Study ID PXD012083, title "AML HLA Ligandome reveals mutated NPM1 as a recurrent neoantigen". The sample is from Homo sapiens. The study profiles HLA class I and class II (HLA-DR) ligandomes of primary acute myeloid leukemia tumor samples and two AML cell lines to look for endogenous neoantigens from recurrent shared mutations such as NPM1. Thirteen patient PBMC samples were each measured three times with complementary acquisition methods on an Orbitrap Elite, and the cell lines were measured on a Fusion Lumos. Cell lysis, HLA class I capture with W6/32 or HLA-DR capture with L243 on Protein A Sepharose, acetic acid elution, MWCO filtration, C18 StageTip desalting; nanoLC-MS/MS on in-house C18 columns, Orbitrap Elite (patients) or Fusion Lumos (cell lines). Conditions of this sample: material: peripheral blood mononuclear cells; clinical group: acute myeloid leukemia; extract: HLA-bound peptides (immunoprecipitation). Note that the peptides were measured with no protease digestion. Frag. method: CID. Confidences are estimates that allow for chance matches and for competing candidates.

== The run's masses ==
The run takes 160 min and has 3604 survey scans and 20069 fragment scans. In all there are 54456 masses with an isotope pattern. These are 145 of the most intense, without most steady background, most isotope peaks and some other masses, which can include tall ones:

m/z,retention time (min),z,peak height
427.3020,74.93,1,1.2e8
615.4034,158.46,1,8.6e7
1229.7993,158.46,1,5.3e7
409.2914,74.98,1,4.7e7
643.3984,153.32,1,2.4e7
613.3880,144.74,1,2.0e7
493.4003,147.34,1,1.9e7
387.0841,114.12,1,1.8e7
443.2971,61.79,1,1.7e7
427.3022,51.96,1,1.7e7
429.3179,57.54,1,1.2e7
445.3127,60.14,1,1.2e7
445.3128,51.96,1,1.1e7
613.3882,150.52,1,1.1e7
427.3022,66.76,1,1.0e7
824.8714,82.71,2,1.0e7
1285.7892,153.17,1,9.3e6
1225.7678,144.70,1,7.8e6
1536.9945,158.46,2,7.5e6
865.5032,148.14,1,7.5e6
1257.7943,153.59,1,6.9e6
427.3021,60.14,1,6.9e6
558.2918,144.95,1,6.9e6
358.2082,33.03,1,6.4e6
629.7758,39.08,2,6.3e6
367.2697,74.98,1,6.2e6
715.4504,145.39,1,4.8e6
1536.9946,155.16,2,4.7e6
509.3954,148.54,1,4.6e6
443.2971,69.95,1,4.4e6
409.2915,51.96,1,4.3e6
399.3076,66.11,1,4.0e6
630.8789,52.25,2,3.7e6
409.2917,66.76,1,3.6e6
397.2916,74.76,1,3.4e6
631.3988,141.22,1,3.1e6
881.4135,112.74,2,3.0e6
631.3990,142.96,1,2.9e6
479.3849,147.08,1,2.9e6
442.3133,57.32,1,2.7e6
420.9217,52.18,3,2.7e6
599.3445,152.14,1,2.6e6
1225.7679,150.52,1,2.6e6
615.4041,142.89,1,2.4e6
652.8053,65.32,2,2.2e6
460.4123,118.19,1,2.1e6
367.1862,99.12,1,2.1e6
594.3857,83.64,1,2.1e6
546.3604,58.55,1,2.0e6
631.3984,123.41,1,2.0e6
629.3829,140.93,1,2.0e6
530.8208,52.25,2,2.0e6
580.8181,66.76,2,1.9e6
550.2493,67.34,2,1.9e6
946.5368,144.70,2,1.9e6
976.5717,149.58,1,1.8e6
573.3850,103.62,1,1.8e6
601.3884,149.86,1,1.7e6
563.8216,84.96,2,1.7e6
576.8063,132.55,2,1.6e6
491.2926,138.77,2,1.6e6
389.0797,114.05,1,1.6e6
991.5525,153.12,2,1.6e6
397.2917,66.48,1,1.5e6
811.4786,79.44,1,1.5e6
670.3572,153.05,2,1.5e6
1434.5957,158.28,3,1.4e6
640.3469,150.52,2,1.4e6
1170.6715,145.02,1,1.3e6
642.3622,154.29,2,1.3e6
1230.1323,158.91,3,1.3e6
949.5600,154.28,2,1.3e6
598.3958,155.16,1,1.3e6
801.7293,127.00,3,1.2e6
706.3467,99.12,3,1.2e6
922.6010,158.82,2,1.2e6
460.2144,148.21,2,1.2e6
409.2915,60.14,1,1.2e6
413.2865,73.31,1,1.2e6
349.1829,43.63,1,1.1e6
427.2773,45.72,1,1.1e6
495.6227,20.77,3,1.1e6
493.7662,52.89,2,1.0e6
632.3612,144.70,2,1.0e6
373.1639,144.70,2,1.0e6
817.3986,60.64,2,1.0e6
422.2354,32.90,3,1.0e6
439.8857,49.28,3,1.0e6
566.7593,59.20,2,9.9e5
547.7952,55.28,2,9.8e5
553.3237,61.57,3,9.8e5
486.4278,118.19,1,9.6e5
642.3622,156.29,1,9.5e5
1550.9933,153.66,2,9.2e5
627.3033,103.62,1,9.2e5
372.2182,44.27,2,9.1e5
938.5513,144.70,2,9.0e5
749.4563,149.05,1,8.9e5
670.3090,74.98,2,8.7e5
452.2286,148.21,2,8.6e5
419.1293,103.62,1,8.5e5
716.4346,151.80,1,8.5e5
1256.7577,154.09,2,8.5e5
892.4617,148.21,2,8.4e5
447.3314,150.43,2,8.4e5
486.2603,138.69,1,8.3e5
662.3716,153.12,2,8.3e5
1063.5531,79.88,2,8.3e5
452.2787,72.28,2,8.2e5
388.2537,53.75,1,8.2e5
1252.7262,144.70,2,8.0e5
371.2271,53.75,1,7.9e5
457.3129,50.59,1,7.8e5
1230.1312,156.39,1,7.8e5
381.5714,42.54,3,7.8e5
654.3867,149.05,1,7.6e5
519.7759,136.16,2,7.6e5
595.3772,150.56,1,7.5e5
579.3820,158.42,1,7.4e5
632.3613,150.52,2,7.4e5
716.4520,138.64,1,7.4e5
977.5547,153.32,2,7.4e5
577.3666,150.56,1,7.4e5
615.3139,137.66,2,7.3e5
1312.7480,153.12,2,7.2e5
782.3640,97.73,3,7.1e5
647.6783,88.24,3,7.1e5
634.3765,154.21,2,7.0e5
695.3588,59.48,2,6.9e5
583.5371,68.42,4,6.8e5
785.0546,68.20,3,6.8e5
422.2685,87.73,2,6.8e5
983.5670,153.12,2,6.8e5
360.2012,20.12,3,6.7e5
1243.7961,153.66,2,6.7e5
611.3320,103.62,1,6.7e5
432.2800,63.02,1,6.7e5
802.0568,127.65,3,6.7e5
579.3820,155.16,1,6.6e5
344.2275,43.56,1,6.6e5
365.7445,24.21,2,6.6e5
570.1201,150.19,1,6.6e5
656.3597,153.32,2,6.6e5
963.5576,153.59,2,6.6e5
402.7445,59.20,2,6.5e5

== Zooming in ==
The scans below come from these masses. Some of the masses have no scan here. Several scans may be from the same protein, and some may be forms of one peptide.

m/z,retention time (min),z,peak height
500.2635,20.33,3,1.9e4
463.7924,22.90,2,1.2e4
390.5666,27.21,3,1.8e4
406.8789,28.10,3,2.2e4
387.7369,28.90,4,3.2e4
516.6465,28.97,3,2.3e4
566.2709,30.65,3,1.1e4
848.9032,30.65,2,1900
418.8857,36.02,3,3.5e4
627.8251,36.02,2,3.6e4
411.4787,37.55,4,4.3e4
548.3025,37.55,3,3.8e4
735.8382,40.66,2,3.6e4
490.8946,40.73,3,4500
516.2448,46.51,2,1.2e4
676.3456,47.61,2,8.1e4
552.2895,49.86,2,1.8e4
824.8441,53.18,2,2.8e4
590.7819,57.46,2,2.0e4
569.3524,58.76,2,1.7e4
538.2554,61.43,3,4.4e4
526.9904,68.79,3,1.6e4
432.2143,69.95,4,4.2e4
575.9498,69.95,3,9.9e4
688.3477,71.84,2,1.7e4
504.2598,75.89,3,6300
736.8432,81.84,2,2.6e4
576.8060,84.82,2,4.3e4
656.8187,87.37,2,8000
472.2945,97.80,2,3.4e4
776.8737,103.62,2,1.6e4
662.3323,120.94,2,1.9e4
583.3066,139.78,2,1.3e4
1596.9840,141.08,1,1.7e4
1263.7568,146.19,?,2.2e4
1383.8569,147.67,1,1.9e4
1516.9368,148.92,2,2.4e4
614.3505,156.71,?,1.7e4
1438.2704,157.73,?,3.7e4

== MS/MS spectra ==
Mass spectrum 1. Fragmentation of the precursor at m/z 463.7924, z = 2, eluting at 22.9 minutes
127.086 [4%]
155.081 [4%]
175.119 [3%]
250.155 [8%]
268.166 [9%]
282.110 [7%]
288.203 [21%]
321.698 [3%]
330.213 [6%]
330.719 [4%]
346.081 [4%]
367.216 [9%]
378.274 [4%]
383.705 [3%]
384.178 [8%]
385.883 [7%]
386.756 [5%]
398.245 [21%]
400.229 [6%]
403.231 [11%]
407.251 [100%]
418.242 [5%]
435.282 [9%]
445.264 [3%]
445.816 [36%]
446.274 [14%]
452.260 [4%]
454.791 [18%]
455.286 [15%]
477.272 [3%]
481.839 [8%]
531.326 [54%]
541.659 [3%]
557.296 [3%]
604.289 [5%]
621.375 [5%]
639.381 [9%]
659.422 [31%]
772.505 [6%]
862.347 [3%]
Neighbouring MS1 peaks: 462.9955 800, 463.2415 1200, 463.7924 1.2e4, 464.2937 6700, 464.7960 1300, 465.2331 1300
Ion assignments: 288.203 y2+, 403.231 y3+, 531.326 y4+, 659.422 y5+, 330.213 y5++, 772.505 y6+, 386.756 y6++, 435.282 y7++, 155.081 b2+, 268.166 b3+, 639.381 b6+, 398.245 b7++, 321.698 y5-NH3++, 250.155 b3-H2O+, 621.375 b6-H2O+, 127.086 a2+, 454.791 precursor-H2O++, 455.286 precursor-NH3++, 400.229 int(KDR)
Interpretation: GPLKKDRI (0.99)
Source protein: Large ribosomal subunit protein uL3 (RPL3, P39023)

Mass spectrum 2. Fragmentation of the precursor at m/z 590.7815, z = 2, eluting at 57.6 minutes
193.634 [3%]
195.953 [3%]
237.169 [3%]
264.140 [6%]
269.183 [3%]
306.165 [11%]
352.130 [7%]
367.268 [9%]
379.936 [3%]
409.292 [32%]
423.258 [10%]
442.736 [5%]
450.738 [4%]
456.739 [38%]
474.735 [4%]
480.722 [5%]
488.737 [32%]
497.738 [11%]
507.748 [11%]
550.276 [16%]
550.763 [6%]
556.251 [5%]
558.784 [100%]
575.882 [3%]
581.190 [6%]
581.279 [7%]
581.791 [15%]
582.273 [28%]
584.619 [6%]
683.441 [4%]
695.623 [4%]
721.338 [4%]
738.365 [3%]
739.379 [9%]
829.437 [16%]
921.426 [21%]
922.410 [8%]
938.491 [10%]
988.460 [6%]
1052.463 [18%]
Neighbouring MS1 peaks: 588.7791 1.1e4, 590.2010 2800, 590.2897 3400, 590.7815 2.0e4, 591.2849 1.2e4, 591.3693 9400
Ion assignments: 352.130 y2+, 721.338 y5+, 921.426 y7+, 1052.463 y8+, 829.437 b7+, 488.737 b8++, 988.460 y8-CH4SO+, 558.784 precursor-CH4SO++, 582.273 precursor-NH3++
Interpretation: KMAERNVM[Oxidation]W (0.98)
Source protein: Xaa-Pro aminopeptidase 1 (XPNPEP1, Q9NQW7)

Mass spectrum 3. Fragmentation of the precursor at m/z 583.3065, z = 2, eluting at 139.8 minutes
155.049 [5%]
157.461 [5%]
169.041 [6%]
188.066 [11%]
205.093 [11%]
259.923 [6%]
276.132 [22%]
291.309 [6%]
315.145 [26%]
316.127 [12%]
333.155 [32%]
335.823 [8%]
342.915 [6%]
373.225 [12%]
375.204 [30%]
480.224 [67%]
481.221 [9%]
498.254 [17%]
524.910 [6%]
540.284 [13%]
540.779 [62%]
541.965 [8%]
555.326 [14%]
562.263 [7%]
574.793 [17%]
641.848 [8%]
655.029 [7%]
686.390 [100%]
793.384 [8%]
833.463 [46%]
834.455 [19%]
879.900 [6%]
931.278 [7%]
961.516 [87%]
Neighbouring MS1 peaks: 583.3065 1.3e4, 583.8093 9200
Ion assignments: 205.093 y1+, 333.155 y2+, 480.224 y3+, 793.384 y6+, 373.225 b3+, 686.390 b6+, 833.463 b7+, 961.516 b8+, 315.145 y2-H2O+, 316.127 y2-NH3+, 562.263 y4-NH3+, 574.793 precursor-NH3++, 276.132 int(FQ), 375.204 int(VFQ)
Interpretation: KIMDVVFQW (0.98)
Source protein: Intraflagellar transport protein 52 homolog (IFT52, Q9Y366)

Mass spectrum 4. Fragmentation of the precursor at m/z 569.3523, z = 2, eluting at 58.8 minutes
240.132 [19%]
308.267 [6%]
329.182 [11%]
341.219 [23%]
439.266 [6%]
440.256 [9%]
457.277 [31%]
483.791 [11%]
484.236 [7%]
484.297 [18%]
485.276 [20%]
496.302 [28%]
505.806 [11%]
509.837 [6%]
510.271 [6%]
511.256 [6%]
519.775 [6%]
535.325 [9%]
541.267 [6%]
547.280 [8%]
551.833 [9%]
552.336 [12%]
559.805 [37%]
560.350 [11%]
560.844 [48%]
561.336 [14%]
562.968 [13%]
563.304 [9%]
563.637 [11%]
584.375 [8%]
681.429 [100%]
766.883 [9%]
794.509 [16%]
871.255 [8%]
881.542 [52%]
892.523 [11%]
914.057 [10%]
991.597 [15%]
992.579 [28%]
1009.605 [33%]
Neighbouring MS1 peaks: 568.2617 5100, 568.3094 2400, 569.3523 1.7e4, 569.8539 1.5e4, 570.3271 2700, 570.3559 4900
Ion assignments: 584.375 y6+, 681.429 y7+, 341.219 y7++, 794.509 y8+, 881.542 y9+, 1009.605 y10+, 457.277 b4+, 892.523 b9+, 991.597 b10+, 496.302 b10++, 992.579 y10-NH3+, 240.132 b2-NH3+, 439.266 b4-H2O+, 440.256 b4-NH3+, 560.350 precursor-H2O++, 560.844 precursor-NH3++, 329.182 int(QSL), 535.325 int(PPGLAV)
Interpretation: KQSLPPGLAVK (0.99)
Source protein: Large ribosomal subunit protein eL38 (RPL38, P63173)

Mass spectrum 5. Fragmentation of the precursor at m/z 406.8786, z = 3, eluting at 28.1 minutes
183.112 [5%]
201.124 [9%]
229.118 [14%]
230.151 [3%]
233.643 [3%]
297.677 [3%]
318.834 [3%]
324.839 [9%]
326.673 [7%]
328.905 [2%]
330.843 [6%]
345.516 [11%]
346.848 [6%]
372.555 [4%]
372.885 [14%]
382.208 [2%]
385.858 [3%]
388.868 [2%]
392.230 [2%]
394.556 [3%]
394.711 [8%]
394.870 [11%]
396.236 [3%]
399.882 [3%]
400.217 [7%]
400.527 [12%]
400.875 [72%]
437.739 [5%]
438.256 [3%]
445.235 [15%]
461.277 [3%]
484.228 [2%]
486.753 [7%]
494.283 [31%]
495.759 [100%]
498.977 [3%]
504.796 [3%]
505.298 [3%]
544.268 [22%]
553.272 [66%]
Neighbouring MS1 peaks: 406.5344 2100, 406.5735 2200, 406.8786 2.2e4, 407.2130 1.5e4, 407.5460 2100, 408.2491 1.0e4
Ion assignments: 394.711 y7++, 445.235 y8++, 495.759 y9++, 330.843 y9+++, 553.272 y10++, 229.118 b2+, 486.753 y9-H2O++, 544.268 y10-H2O++, 201.124 a2+, 400.875 precursor-H2O+++
Interpretation: IDTTSKFGHGR (0.90)
Source protein: Large ribosomal subunit protein uL3 (RPL3, P39023) (or a close relative)

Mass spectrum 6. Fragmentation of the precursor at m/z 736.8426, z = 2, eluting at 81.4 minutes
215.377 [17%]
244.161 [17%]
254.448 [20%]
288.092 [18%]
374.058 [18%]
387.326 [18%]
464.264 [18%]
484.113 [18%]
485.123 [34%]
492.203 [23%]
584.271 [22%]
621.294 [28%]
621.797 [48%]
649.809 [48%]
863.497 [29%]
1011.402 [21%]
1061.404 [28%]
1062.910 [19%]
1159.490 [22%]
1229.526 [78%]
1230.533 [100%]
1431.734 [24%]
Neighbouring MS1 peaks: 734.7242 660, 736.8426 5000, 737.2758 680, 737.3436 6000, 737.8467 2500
Ion assignments: none made
Interpretation: unknown

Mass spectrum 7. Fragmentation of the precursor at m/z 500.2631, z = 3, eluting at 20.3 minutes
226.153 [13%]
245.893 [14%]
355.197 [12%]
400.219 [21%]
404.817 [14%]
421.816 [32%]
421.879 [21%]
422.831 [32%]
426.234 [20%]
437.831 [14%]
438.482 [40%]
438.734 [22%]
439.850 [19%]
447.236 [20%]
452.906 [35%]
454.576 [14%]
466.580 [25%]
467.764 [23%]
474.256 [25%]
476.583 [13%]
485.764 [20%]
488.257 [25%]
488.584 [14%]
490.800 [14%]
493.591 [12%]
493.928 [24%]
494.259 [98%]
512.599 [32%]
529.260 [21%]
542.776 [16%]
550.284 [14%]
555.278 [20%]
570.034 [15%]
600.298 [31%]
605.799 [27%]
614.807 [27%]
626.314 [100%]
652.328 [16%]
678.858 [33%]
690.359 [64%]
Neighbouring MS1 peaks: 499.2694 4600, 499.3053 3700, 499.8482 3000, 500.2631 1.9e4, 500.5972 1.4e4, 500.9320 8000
Ion assignments: 474.256 y4+, 485.764 y9++, 550.284 y10++, 614.807 y11++, 678.858 y12++, 452.906 y12+++, 476.583 y13+++, 400.219 b4+, 529.260 b5+, 600.298 b6+, 626.314 b12++, 690.359 b13++, 605.799 y11-H2O++, 494.259 precursor-H2O+++, 226.153 int(PK), 355.197 int(PEK), 426.234 int(EAPK), 652.328 int(PKAEPE)
Interpretation: AAKEEAPKAEPEKT (0.99)
Source protein: Brain acid soluble protein 1 (BASP1, P80723)

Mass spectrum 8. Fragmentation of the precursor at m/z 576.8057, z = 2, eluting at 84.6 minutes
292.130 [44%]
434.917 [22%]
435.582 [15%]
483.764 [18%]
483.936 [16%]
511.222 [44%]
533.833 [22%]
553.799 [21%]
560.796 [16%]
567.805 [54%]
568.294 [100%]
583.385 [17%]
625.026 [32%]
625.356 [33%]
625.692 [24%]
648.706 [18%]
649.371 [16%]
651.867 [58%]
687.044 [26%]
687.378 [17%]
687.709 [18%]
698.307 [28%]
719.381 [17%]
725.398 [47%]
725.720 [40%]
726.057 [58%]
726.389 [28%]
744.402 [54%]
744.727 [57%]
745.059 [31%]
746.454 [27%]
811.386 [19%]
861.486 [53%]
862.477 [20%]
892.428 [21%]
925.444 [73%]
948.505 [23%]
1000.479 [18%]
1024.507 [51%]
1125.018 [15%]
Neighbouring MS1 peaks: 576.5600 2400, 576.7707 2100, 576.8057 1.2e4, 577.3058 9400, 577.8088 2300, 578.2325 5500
Ion assignments: 292.130 y2+, 698.307 y5+, 811.386 y6+, 925.444 y7+, 1024.507 y8+, 583.385 b5+, 746.454 b6+, 861.486 b7+, 948.505 b8+, 567.805 precursor-H2O++, 568.294 precursor-NH3++
Interpretation: KVNLKYDSW (0.99)
Source protein: Cytoplasmic dynein 1 heavy chain 1 (DYNC1H1, Q14204)

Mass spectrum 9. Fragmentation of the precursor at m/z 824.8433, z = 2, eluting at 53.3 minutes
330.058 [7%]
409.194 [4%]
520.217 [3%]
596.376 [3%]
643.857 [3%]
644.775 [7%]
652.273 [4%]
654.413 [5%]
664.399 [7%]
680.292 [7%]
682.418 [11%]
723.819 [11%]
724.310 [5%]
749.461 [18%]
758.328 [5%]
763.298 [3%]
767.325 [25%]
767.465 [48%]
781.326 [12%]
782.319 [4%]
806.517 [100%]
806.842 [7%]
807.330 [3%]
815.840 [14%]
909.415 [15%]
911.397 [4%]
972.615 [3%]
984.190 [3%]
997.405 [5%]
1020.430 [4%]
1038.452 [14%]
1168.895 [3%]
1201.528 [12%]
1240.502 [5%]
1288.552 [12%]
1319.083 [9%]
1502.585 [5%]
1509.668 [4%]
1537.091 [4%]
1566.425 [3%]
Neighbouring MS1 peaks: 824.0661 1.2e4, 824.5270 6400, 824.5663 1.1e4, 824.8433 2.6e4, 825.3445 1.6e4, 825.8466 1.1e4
Ion assignments: 409.194 y3+, 652.273 y5+, 781.326 y6+, 909.415 y7+, 1038.452 y8+, 1201.528 y9+, 1288.552 y10+, 644.775 y10++, 680.292 y11++, 723.819 y12++, 767.325 y13++, 997.405 b9+, 1240.502 b11+, 1502.585 b13+, 520.217 y4-H2O+, 763.298 y6-H2O+, 1020.430 y8-H2O+, 758.328 y13-H2O++, 815.840 precursor-H2O++
Interpretation: DSSASYEKENEMMK (0.99)
Source protein: DNA-binding protein Ikaros (IKZF1, Q13422)

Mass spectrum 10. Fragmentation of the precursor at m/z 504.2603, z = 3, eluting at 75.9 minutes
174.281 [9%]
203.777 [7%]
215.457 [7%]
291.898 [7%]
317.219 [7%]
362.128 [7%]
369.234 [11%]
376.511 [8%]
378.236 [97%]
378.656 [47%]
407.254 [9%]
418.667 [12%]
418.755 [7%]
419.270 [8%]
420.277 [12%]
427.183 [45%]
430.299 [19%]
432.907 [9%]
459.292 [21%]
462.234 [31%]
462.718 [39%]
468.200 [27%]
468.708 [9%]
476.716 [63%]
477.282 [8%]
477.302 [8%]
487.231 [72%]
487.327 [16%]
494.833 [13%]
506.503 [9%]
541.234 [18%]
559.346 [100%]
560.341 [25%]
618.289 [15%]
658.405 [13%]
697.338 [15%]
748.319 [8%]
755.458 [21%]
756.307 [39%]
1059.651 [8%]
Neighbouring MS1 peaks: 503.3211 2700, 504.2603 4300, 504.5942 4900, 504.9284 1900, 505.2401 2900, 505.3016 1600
Ion assignments: 317.219 y3+, 430.299 y4+, 559.346 y5+, 658.405 y6+, 755.458 y7+, 378.236 y7++, 756.307 b6+, 378.656 b6++, 427.183 b7++, 476.716 b8++, 541.234 b9++, 697.338 b12++, 369.234 y7-H2O++, 418.667 b7-NH3++, 468.200 b8-NH3++
Interpretation: NFHQNDPVEIKAV (0.99)
Source protein: Transmembrane 9 superfamily member 4 (TM9SF4, Q92544)

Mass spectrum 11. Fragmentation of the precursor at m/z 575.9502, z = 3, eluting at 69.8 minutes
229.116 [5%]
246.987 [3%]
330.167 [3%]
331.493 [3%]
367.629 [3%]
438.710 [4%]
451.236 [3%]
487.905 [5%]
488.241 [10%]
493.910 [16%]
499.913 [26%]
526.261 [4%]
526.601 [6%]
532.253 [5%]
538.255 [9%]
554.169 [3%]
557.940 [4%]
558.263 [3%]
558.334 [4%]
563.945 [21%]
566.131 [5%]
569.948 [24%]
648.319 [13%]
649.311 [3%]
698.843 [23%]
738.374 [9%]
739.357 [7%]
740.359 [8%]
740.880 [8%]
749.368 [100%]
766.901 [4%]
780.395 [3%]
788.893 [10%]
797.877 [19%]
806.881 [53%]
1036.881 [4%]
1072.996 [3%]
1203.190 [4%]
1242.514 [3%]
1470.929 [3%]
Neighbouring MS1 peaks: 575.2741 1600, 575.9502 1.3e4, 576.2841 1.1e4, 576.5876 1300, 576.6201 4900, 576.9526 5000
Against scan 5, the neutral mass is about 507.21 Da heavier. Shared peaks include scan 5's b2+. Shifted by that mass, divided by the ion's charge: that scan's y7++ to 648.319 (y11++ here), y8++ to 698.843 (y12++ here), y9++ to 749.368 (y13++ here), y9+++ to 499.913 (y13+++ here), y10++ to 806.881 (y14++ here).
Ion assignments: 739.357 y6+, 438.710 y7++, 648.319 y11++, 698.843 y12++, 749.368 y13++, 499.913 y13+++, 806.881 y14++, 538.255 y14+++, 229.116 b2+, 330.167 b3+, 738.374 b13++, 788.893 b14++, 740.359 y13-H2O++, 797.877 y14-H2O++, 569.948 precursor-H2O+++
Interpretation: IDTTSKFGHGRFQTM (0.99)
Source protein: Large ribosomal subunit protein uL3 (RPL3, P39023)

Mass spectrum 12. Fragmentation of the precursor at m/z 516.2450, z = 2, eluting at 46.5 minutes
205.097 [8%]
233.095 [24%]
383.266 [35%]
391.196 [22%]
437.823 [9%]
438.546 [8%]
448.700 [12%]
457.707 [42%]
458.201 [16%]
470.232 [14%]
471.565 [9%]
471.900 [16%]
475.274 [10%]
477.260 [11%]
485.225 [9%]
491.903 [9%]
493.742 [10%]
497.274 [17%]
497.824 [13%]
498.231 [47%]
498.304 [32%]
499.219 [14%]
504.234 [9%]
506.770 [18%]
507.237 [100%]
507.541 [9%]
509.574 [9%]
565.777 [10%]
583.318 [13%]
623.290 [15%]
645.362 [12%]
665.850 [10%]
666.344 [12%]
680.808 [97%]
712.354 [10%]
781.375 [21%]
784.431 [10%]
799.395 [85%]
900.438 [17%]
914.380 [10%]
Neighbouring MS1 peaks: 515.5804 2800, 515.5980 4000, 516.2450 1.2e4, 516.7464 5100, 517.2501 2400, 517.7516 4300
Ion assignments: 470.232 y4+, 583.318 y5+, 712.354 y6+, 799.395 y7+, 900.438 y8+, 233.095 b2+, 457.707 b8++, 781.375 y7-H2O+, 391.196 y7-H2O++, 448.700 b8-H2O++, 205.097 a2+, 507.237 precursor-H2O++
Interpretation: MTSEIHNTV (0.99)
Source protein: Centromere/kinetochore protein zw10 homolog (ZW10, O43264)

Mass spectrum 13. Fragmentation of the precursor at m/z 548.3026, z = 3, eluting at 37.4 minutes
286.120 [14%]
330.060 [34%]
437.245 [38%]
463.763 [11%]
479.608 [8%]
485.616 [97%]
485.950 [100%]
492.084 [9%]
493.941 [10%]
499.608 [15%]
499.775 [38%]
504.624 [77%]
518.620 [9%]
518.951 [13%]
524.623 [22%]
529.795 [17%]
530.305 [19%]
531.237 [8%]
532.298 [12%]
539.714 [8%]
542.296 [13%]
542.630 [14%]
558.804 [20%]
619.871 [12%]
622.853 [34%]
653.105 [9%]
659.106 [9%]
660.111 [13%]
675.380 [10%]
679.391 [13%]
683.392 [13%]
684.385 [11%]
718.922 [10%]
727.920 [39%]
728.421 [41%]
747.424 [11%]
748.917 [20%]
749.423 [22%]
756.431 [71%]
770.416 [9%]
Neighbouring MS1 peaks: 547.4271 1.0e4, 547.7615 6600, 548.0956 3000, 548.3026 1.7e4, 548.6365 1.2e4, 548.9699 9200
Ion assignments: 437.245 y8++, 558.804 y10++, 622.853 y11++, 679.391 y12++, 727.920 y13++, 485.616 y13+++, 756.431 y14++, 504.624 y14+++, 286.120 b3+, 770.416 b7+, 463.763 b8++, 619.871 b11++, 684.385 b12++, 748.917 b13++, 718.922 y13-H2O++, 747.424 y14-H2O++, 675.380 b12-H2O++, 542.296 precursor-H2O+++, 542.630 precursor-NH3+++, 485.950 y13+++ 13C, 728.421 y13++ 13C, 749.423 b13++ 13C
Interpretation: MGPLKKDRIAKEEGA (0.99)
Source protein: Large ribosomal subunit protein uL3 (RPL3, P39023)

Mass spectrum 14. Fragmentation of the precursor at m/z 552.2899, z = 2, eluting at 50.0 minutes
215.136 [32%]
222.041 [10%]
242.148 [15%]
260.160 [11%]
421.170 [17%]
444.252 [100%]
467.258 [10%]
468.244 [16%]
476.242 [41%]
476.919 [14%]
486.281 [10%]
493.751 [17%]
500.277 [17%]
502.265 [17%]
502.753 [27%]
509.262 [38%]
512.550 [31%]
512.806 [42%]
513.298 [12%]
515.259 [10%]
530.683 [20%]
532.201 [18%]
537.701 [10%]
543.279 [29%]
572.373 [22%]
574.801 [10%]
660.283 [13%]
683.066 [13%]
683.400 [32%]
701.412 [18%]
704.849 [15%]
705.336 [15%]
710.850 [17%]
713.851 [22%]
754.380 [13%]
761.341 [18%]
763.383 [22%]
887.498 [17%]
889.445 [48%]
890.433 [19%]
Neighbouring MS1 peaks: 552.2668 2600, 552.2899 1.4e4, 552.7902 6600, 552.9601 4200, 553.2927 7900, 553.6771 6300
Ion assignments: 215.136 y2+, 572.373 y5+, 701.412 y6+, 887.498 y7+, 444.252 y7++, 532.201 b4+, 660.283 b5+, 761.341 b6+, 889.445 b7+, 493.751 b8++, 683.400 y6-H2O+, 543.279 precursor-H2O++
Interpretation: TDWEKTKPV (0.99)
Source protein: Cytoplasmic dynein 1 heavy chain 1 (DYNC1H1, Q14204)

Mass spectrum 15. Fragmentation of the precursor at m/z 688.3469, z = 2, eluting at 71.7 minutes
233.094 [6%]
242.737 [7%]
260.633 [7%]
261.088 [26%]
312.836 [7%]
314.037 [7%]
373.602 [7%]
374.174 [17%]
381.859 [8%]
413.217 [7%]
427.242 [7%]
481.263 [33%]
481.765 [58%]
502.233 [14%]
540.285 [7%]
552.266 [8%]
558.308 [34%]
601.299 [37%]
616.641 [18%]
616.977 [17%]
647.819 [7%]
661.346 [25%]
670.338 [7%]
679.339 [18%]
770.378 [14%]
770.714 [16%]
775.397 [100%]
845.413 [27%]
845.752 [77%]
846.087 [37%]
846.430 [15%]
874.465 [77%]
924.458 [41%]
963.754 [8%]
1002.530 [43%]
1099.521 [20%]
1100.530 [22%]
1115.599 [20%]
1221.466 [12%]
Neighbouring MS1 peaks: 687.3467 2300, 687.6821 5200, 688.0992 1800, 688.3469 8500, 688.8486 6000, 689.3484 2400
Ion assignments: 661.346 y7+, 775.397 y8+, 874.465 y9+, 1002.530 y10+, 1115.599 y11+, 558.308 y11++, 261.088 b2+, 374.174 b3+, 502.233 b4+, 601.299 b5+, 1100.530 b11+, 233.094 a2+, 679.339 precursor-H2O++
Interpretation: MEIQVNGGTVAEK (0.99)
Source protein: Large ribosomal subunit protein uL3 (RPL3, P39023)

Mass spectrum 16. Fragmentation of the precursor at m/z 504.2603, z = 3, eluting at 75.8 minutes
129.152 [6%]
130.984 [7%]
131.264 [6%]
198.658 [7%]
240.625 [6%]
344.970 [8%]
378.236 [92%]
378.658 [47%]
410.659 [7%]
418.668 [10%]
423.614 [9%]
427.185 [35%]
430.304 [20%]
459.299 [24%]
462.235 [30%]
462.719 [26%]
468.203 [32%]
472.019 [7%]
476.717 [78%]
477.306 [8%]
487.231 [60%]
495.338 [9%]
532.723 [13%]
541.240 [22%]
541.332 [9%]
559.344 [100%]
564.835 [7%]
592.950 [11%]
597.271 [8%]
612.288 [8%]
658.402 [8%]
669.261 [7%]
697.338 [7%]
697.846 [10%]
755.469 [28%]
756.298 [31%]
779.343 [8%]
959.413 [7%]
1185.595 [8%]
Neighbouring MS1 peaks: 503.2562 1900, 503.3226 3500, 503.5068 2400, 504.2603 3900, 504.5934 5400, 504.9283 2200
The same precursor as scan 10 and at about the same time. Recurring here: that scan's b8++, b9++, b12++, y4+, y5+, y6+, y7+ and y7++.
Ion assignments: 430.304 y4+, 559.344 y5+, 658.402 y6+, 755.469 y7+, 378.236 y7++, 756.298 b6+, 378.658 b6++, 427.185 b7++, 476.717 b8++, 541.240 b9++, 697.338 b12++, 541.332 y5-H2O+, 418.668 b7-NH3++, 468.203 b8-NH3++, 532.723 b9-NH3++, 697.846 b12++ 13C
Interpretation: NFHQNDPVEIKAV (0.90)
Source protein: Transmembrane 9 superfamily member 4 (TM9SF4, Q92544)

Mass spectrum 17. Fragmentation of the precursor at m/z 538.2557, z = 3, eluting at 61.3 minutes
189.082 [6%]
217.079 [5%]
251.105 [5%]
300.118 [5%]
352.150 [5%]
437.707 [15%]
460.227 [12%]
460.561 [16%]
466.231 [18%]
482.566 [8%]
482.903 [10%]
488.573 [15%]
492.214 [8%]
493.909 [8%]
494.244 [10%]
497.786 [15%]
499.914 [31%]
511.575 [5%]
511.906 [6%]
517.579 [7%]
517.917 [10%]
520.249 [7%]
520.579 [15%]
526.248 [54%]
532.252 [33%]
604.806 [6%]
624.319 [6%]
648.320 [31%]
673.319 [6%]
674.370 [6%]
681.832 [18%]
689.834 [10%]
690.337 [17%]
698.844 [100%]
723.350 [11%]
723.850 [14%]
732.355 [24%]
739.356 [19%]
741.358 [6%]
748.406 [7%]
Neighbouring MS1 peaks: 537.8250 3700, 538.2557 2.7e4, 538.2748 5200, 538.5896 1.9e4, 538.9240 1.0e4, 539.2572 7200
Relative to scan 11, the neutral mass is about 113.08 Da lighter. Shared peaks include that scan's y6+, y11++, y12++ and y13+++. Shifted by that mass, divided by the ion's charge: scan 11's b3+ to 217.079 (b2+ here), b13++ to 681.832 (b12++ here), b14++ to 732.355 (b13++ here).
Ion assignments: 251.105 y2+, 739.356 y6+, 604.806 y10++, 648.320 y11++, 698.844 y12++, 466.231 y12+++, 499.914 y13+++, 217.079 b2+, 437.707 b8++, 681.832 b12++, 732.355 b13++, 689.834 y12-H2O++, 690.337 y12-NH3++, 300.118 b3-H2O+, 673.319 b12-NH3++, 723.350 b13-H2O++, 532.252 precursor-H2O+++, 723.850 b13-H2O++ 13C
Interpretation: DTTSKFGHGRFQTM (0.90)
Source protein: Large ribosomal subunit protein uL3 (RPL3, P39023)

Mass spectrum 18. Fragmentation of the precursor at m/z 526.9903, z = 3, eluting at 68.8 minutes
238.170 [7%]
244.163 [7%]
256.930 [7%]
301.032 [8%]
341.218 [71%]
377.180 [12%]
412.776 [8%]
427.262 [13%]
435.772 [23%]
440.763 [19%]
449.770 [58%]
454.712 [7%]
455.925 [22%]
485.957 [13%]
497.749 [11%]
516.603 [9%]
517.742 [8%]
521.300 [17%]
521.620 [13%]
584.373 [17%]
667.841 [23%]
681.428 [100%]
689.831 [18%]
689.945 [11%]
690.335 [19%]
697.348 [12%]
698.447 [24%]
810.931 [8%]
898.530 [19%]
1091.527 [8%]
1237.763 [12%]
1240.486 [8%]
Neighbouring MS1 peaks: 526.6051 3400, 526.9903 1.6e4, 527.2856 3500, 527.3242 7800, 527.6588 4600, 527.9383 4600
Against scan 4, this peptide measures about 441.26 Da heavier. Recurring here: scan 4's y6+, y7+ and y7++. Moved by the same mass: scan 4's b4+ to 898.530 (b8+ here).
Ion assignments: 244.163 y5++, 584.373 y6+, 681.428 y7+, 341.218 y7++, 689.945 y13++, 898.530 b8+, 449.770 b8++, 440.763 b8-H2O++
Interpretation: AEKLKQSLPPGLAVK (0.90)
Source protein: Large ribosomal subunit protein eL38 (RPL38, P63173)

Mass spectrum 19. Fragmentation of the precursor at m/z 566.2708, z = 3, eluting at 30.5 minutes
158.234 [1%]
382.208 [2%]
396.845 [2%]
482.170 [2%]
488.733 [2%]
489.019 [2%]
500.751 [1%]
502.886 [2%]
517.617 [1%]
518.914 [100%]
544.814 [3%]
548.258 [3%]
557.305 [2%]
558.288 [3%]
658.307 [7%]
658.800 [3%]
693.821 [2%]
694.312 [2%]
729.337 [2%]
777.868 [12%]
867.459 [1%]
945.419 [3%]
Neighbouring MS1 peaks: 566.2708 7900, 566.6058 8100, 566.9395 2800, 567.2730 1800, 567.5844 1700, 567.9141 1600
Ion assignments: 500.751 y9++, 658.307 y12++, 693.821 y13++, 729.337 y14++, 777.868 y15++, 518.914 y15+++, 382.208 b5+
Interpretation: AAPAAGEEPSKEEGEPK (0.90)
Source protein: Brain acid soluble protein 1 (BASP1, P80723)

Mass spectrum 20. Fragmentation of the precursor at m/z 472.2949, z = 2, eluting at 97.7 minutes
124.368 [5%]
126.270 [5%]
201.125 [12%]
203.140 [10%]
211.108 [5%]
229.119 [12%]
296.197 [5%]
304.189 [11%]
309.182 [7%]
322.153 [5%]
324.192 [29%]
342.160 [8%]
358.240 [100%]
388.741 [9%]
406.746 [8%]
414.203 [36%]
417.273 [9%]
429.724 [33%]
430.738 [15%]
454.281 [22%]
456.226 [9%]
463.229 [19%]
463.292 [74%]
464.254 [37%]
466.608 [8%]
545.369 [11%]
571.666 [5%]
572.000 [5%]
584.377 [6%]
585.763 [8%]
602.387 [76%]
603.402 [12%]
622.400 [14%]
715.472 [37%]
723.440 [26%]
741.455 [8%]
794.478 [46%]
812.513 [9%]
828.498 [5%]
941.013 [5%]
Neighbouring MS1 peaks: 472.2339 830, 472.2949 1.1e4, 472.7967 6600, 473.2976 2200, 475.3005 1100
Ion assignments: 203.140 y2+, 304.189 y3+, 417.273 y4+, 545.369 y5+, 602.387 y6+, 715.472 y7+, 358.240 y7++, 229.119 b2+, 741.455 b7+, 406.746 b8++, 584.377 y6-H2O+, 211.108 b2-H2O+, 324.192 b3-H2O+, 622.400 b6-H2O+, 723.440 b7-H2O+, 794.478 b8-H2O+, 201.125 a2+, 463.292 precursor-H2O++
Interpretation: EVIGKITAL (0.99)
Source protein: Centromere/kinetochore protein zw10 homolog (ZW10, O43264)

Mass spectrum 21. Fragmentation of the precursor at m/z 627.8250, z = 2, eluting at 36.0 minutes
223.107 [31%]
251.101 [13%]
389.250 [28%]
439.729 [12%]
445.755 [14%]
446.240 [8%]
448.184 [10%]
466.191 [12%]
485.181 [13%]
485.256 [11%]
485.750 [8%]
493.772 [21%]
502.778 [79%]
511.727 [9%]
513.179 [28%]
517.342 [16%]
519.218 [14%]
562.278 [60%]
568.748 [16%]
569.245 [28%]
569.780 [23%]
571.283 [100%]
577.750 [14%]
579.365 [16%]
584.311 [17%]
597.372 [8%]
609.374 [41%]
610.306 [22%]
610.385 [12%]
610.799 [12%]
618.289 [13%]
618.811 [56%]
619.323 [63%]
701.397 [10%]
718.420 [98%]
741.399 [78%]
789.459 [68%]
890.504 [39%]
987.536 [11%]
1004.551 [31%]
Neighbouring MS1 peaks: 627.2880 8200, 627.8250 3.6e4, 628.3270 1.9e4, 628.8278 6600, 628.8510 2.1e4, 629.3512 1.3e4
Ion assignments: 389.250 y3+, 517.342 y4+, 718.420 y6+, 789.459 y7+, 890.504 y8+, 445.755 y8++, 1004.551 y9+, 502.778 y9++, 584.311 y10++, 251.101 b2+, 466.191 b4+, 562.278 b10++, 701.397 y6-NH3+, 493.772 y9-H2O++, 448.184 b4-H2O+, 519.218 b5-H2O+, 223.107 a2+, 618.811 precursor-H2O++
Interpretation: SYNTASNKTRL (0.99)
Source protein: Large ribosomal subunit protein eL34 (RPL34, P49207)

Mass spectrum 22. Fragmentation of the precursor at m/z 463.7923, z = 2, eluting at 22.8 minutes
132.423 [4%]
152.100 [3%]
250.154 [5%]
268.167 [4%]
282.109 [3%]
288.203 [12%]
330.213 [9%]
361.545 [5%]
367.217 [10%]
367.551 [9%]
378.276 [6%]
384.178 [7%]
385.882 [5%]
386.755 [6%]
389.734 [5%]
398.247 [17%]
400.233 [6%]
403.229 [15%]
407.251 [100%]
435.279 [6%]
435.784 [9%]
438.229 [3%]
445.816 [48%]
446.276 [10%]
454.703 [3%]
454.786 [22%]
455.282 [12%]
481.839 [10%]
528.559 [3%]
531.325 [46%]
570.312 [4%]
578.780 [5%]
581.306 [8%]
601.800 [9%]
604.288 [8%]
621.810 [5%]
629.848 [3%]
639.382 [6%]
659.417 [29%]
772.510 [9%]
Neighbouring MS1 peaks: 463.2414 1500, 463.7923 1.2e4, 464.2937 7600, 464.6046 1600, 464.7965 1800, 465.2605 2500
Same precursor as scan 1 and at about the same time. Recurring here: scan 1's y2+, y3+, y4+, y5+, y5++, y6+, y6++ and y7++.
Ion assignments: 288.203 y2+, 403.229 y3+, 531.325 y4+, 659.417 y5+, 330.213 y5++, 772.510 y6+, 386.755 y6++, 435.279 y7++, 268.167 b3+, 639.382 b6+, 398.247 b7++, 250.154 b3-H2O+, 389.734 b7-NH3++, 454.786 precursor-H2O++, 455.282 precursor-NH3++, 400.233 int(KDR)
Interpretation: GPLKKDRI (0.99)
Source protein: Large ribosomal subunit protein uL3 (RPL3, P39023)

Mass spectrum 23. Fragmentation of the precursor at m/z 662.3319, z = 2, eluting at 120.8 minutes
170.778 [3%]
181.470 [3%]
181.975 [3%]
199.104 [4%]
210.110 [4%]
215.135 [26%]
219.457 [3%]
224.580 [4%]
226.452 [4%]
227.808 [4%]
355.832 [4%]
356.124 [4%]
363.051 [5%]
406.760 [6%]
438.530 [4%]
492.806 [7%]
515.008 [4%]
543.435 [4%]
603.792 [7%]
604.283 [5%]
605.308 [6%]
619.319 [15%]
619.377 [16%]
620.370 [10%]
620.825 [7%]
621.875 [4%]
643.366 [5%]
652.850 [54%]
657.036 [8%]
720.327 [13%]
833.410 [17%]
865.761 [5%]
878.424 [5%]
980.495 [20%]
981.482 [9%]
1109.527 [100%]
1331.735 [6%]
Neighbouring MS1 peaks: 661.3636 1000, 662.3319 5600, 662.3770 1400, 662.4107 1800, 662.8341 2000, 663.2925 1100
Ion assignments: 215.135 y2+, 605.308 b5+, 720.327 b6+, 833.410 b7+, 980.495 b8+, 1109.527 b9+, 603.792 b10++
Interpretation: [Gln->pyro-Glu]-QHKLDDIFEPV (0.99)
Source protein: Cytoskeleton-associated protein 5 (CKAP5, Q14008)

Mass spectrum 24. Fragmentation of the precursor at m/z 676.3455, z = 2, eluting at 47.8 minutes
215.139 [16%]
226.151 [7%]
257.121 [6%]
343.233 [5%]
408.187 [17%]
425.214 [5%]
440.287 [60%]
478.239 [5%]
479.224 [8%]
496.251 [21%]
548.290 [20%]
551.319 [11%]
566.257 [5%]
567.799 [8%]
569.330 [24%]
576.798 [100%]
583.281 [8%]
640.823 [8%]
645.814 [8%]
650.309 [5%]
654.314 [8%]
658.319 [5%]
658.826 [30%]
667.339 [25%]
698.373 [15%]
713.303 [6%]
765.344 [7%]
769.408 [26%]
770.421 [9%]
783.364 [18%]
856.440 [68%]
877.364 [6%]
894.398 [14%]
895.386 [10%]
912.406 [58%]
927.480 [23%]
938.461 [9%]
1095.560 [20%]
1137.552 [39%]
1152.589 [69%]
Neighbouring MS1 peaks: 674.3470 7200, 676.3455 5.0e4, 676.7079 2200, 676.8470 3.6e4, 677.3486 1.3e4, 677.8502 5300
Ion assignments: 215.139 y2+, 343.233 y3+, 440.287 y4+, 569.330 y5+, 698.373 y6+, 769.408 y7+, 856.440 y8+, 927.480 y9+, 1095.560 y11+, 548.290 y11++, 1152.589 y12+, 576.798 y12++, 640.823 y13++, 257.121 b3+, 425.214 b5+, 496.251 b6+, 583.281 b7+, 654.314 b8+, 783.364 b9+, 912.406 b10+, 1137.552 b12+, 551.319 y5-H2O+, 408.187 b5-NH3+, 478.239 b6-H2O+, 479.224 b6-NH3+, 566.257 b7-NH3+, 894.398 b10-H2O+, 895.386 b10-NH3+, 667.339 precursor-H2O++
Interpretation: AQGPAASAEEPKPV (0.99)
Source protein: Brain acid soluble protein 1 (BASP1, P80723)

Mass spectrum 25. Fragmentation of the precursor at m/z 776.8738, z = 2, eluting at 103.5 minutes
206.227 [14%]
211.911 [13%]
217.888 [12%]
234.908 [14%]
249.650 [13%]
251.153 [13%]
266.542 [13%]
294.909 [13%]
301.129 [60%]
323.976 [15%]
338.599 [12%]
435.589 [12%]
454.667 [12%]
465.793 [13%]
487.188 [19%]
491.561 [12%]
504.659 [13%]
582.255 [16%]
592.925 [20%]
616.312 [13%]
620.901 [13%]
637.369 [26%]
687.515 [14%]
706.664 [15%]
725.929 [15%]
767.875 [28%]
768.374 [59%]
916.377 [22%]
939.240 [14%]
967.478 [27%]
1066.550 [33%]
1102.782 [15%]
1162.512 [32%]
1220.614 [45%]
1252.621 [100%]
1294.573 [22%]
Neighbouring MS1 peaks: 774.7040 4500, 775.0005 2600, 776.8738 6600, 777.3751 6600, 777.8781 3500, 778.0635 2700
Ion assignments: 637.369 y5+, 967.478 y8+, 1066.550 y9+, 1252.621 y11+, 301.129 b2+, 487.188 b4+, 916.377 b8+, 1162.512 b10+, 767.875 precursor-H2O++, 768.374 precursor-NH3++
Interpretation: HYGEVTNDFVMLK (0.90)
Source protein: Large ribosomal subunit protein uL3 (RPL3, P39023)

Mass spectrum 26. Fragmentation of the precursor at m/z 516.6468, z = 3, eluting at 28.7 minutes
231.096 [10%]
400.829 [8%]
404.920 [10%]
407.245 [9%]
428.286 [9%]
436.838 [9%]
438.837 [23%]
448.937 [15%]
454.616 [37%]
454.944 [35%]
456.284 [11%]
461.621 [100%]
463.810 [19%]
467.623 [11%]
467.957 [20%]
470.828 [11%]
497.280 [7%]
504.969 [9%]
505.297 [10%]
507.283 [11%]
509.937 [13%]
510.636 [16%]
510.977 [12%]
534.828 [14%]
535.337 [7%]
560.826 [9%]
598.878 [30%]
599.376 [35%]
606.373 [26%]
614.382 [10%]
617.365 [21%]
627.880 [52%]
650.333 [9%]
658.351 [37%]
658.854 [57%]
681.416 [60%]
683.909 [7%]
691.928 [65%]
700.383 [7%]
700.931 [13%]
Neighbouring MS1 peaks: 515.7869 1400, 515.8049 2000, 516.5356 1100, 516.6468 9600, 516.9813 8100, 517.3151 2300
Ion assignments: 560.826 y9++, 617.365 y10++, 681.416 y11++, 454.616 y11+++, 428.286 b4+, 463.810 b8++, 627.880 b11++, 691.928 b12++
Interpretation: SVKIKKNKDNVKF (0.99)
Source protein: Large ribosomal subunit protein eL38 (RPL38, P63173)

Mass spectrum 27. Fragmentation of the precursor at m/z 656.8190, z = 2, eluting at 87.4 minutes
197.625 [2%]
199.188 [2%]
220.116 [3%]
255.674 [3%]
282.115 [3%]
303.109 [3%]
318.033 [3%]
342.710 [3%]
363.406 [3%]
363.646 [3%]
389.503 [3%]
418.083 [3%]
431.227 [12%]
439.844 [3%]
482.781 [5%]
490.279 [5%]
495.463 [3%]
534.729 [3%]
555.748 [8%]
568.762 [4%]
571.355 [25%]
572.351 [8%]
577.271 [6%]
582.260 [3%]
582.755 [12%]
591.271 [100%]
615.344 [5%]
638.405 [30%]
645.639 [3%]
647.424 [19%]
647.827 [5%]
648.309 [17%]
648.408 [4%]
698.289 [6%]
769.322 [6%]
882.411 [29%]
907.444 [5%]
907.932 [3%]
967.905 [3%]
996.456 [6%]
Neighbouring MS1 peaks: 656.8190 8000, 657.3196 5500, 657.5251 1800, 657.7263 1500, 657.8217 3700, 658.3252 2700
Ion assignments: 431.227 y4+, 615.344 y6+, 698.289 b6+, 769.322 b7+, 882.411 b8+, 996.456 b9+, 555.748 b10++, 591.271 b11++, 582.260 b11-H2O++, 582.755 b11-NH3++, 648.309 precursor-NH3++
Interpretation: SHVMDQAINNAI (0.99)
Source protein: DNA-binding protein Ikaros (IKZF1, Q13422)

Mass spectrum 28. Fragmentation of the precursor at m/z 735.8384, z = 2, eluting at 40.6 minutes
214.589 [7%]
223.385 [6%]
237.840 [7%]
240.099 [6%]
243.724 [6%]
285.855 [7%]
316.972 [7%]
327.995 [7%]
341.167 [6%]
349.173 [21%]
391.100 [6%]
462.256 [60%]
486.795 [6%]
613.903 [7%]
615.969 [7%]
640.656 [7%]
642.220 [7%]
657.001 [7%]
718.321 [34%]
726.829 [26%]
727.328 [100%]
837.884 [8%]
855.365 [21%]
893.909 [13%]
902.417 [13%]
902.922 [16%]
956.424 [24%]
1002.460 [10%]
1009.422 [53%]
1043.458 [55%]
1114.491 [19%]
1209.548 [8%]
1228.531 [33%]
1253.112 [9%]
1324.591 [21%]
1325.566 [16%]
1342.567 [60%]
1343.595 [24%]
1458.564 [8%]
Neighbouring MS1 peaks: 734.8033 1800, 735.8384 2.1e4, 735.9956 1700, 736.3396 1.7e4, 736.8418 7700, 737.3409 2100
Ion assignments: 349.173 y3+, 462.256 y4+, 855.365 y7+, 956.424 y8+, 1043.458 y9+, 1114.491 y10+, 1228.531 y11+, 1342.567 y12+, 1009.422 b9+, 1209.548 b11+, 1324.591 b12+, 1325.566 y12-NH3+, 726.829 precursor-H2O++, 727.328 precursor-NH3++
Interpretation: KNNASTDYDLSDK (0.99)
Source protein: Large ribosomal subunit protein uL3 (RPL3, P39023)

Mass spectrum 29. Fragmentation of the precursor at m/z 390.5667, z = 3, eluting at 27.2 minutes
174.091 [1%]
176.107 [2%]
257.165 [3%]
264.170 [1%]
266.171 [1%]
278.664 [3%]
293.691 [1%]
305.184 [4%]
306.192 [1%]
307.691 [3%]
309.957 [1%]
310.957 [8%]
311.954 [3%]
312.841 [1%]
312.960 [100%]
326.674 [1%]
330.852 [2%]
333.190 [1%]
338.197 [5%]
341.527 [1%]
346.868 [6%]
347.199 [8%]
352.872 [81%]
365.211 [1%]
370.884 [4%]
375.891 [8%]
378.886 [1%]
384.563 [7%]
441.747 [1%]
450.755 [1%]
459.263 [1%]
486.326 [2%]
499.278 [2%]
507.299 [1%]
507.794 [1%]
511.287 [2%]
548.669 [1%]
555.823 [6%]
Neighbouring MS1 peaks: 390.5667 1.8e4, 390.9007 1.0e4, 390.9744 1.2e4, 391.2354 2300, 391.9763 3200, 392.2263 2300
Ion assignments: 459.263 y4+, 278.664 y5++, 450.755 y8++, 507.299 y9++, 257.165 b4++, 307.691 b5++, 441.747 b8++, 511.287 b9-NH3++, 384.563 precursor-H2O+++
Interpretation: RLSRTPGNRI (0.90)
Source protein: Large ribosomal subunit protein eL34 (RPL34, P49207)

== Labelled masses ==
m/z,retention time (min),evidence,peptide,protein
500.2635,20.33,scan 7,AAKEEAPKAEPEKT,BASP1
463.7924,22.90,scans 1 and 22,GPLKKDRI,RPL3
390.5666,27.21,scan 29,RLSRTPGNRI,RPL34
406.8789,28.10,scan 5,IDTTSKFGHGR,RPL3 (or a close relative)
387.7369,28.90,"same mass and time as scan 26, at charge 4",SVKIKKNKDNVKF,RPL38
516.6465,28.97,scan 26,SVKIKKNKDNVKF,RPL38
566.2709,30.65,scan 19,AAPAAGEEPSKEEGEPK,BASP1
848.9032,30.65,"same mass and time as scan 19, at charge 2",AAPAAGEEPSKEEGEPK,BASP1
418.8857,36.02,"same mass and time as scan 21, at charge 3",SYNTASNKTRL,RPL34
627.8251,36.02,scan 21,SYNTASNKTRL,RPL34
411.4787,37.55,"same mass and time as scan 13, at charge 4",MGPLKKDRIAKEEGA,RPL3
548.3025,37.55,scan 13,MGPLKKDRIAKEEGA,RPL3
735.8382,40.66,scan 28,KNNASTDYDLSDK,RPL3
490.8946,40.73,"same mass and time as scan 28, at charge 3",KNNASTDYDLSDK,RPL3
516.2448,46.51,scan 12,MTSEIHNTV,ZW10
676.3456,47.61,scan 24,AQGPAASAEEPKPV,BASP1
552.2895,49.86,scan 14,TDWEKTKPV,DYNC1H1
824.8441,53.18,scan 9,DSSASYEKENEMMK,IKZF1
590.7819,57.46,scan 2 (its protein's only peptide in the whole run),KMAERNVM[Oxidation]W,XPNPEP1 (rests on one peptide)
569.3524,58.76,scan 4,KQSLPPGLAVK,RPL38
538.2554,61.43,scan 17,DTTSKFGHGRFQTM,RPL3
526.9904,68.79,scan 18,AEKLKQSLPPGLAVK,RPL38
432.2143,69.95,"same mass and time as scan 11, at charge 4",IDTTSKFGHGRFQTM,RPL3
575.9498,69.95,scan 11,IDTTSKFGHGRFQTM,RPL3
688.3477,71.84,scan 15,MEIQVNGGTVAEK,RPL3
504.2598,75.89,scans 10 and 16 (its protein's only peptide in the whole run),NFHQNDPVEIKAV,TM9SF4 (rests on one peptide)
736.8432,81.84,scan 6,unknown,-
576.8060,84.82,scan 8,KVNLKYDSW,DYNC1H1
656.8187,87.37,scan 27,SHVMDQAINNAI,IKZF1
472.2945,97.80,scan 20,EVIGKITAL,ZW10
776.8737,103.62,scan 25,HYGEVTNDFVMLK,RPL3
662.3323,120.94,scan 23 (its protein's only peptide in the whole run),[Gln->pyro-Glu]-QHKLDDIFEPV,CKAP5 (rests on one peptide)
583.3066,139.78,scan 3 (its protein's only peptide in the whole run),KIMDVVFQW,IFT52 (rests on one peptide)
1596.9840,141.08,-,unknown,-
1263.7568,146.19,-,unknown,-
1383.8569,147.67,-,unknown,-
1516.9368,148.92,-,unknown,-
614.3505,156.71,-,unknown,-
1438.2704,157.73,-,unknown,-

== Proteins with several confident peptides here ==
- Scans 1, 5, 11, 13, 15, 17, 22, 25 and 28: 8 peptides of Large ribosomal subunit protein uL3 (RPL3, P39023). These scans cover residues 181-193, 300-312, 322-334, 368-382 and 389-403 of its 403 residues. 1 of the peptides could also come from a close relative.
- Scans 4, 18 and 26: 3 peptides of Large ribosomal subunit protein eL38 (RPL38, P63173). These scans cover residues 22-34 and 53-67 of its 70 residues.
- Scans 7, 19 and 24: 3 peptides of Brain acid soluble protein 1 (BASP1, P80723). These scans cover residues 77-90, 133-149 and 199-212 of its 227 residues.
- Scans 8 and 14: 2 peptides of Cytoplasmic dynein 1 heavy chain 1 (DYNC1H1, Q14204). These scans cover residues 1115-1123 and 1259-1267 of its 4646 residues.
- Scans 9 and 27: 2 peptides of DNA-binding protein Ikaros (IKZF1, Q13422). These scans cover residues 294-319 of its 519 residues.
- Scans 12 and 20: 2 peptides of Centromere/kinetochore protein zw10 homolog (ZW10, O43264). These scans cover residues 415-423 and 663-671 of its 779 residues.
- Scans 21 and 29: 2 peptides of Large ribosomal subunit protein eL34 (RPL34, P49207). These scans cover residues 12-30 of its 117 residues.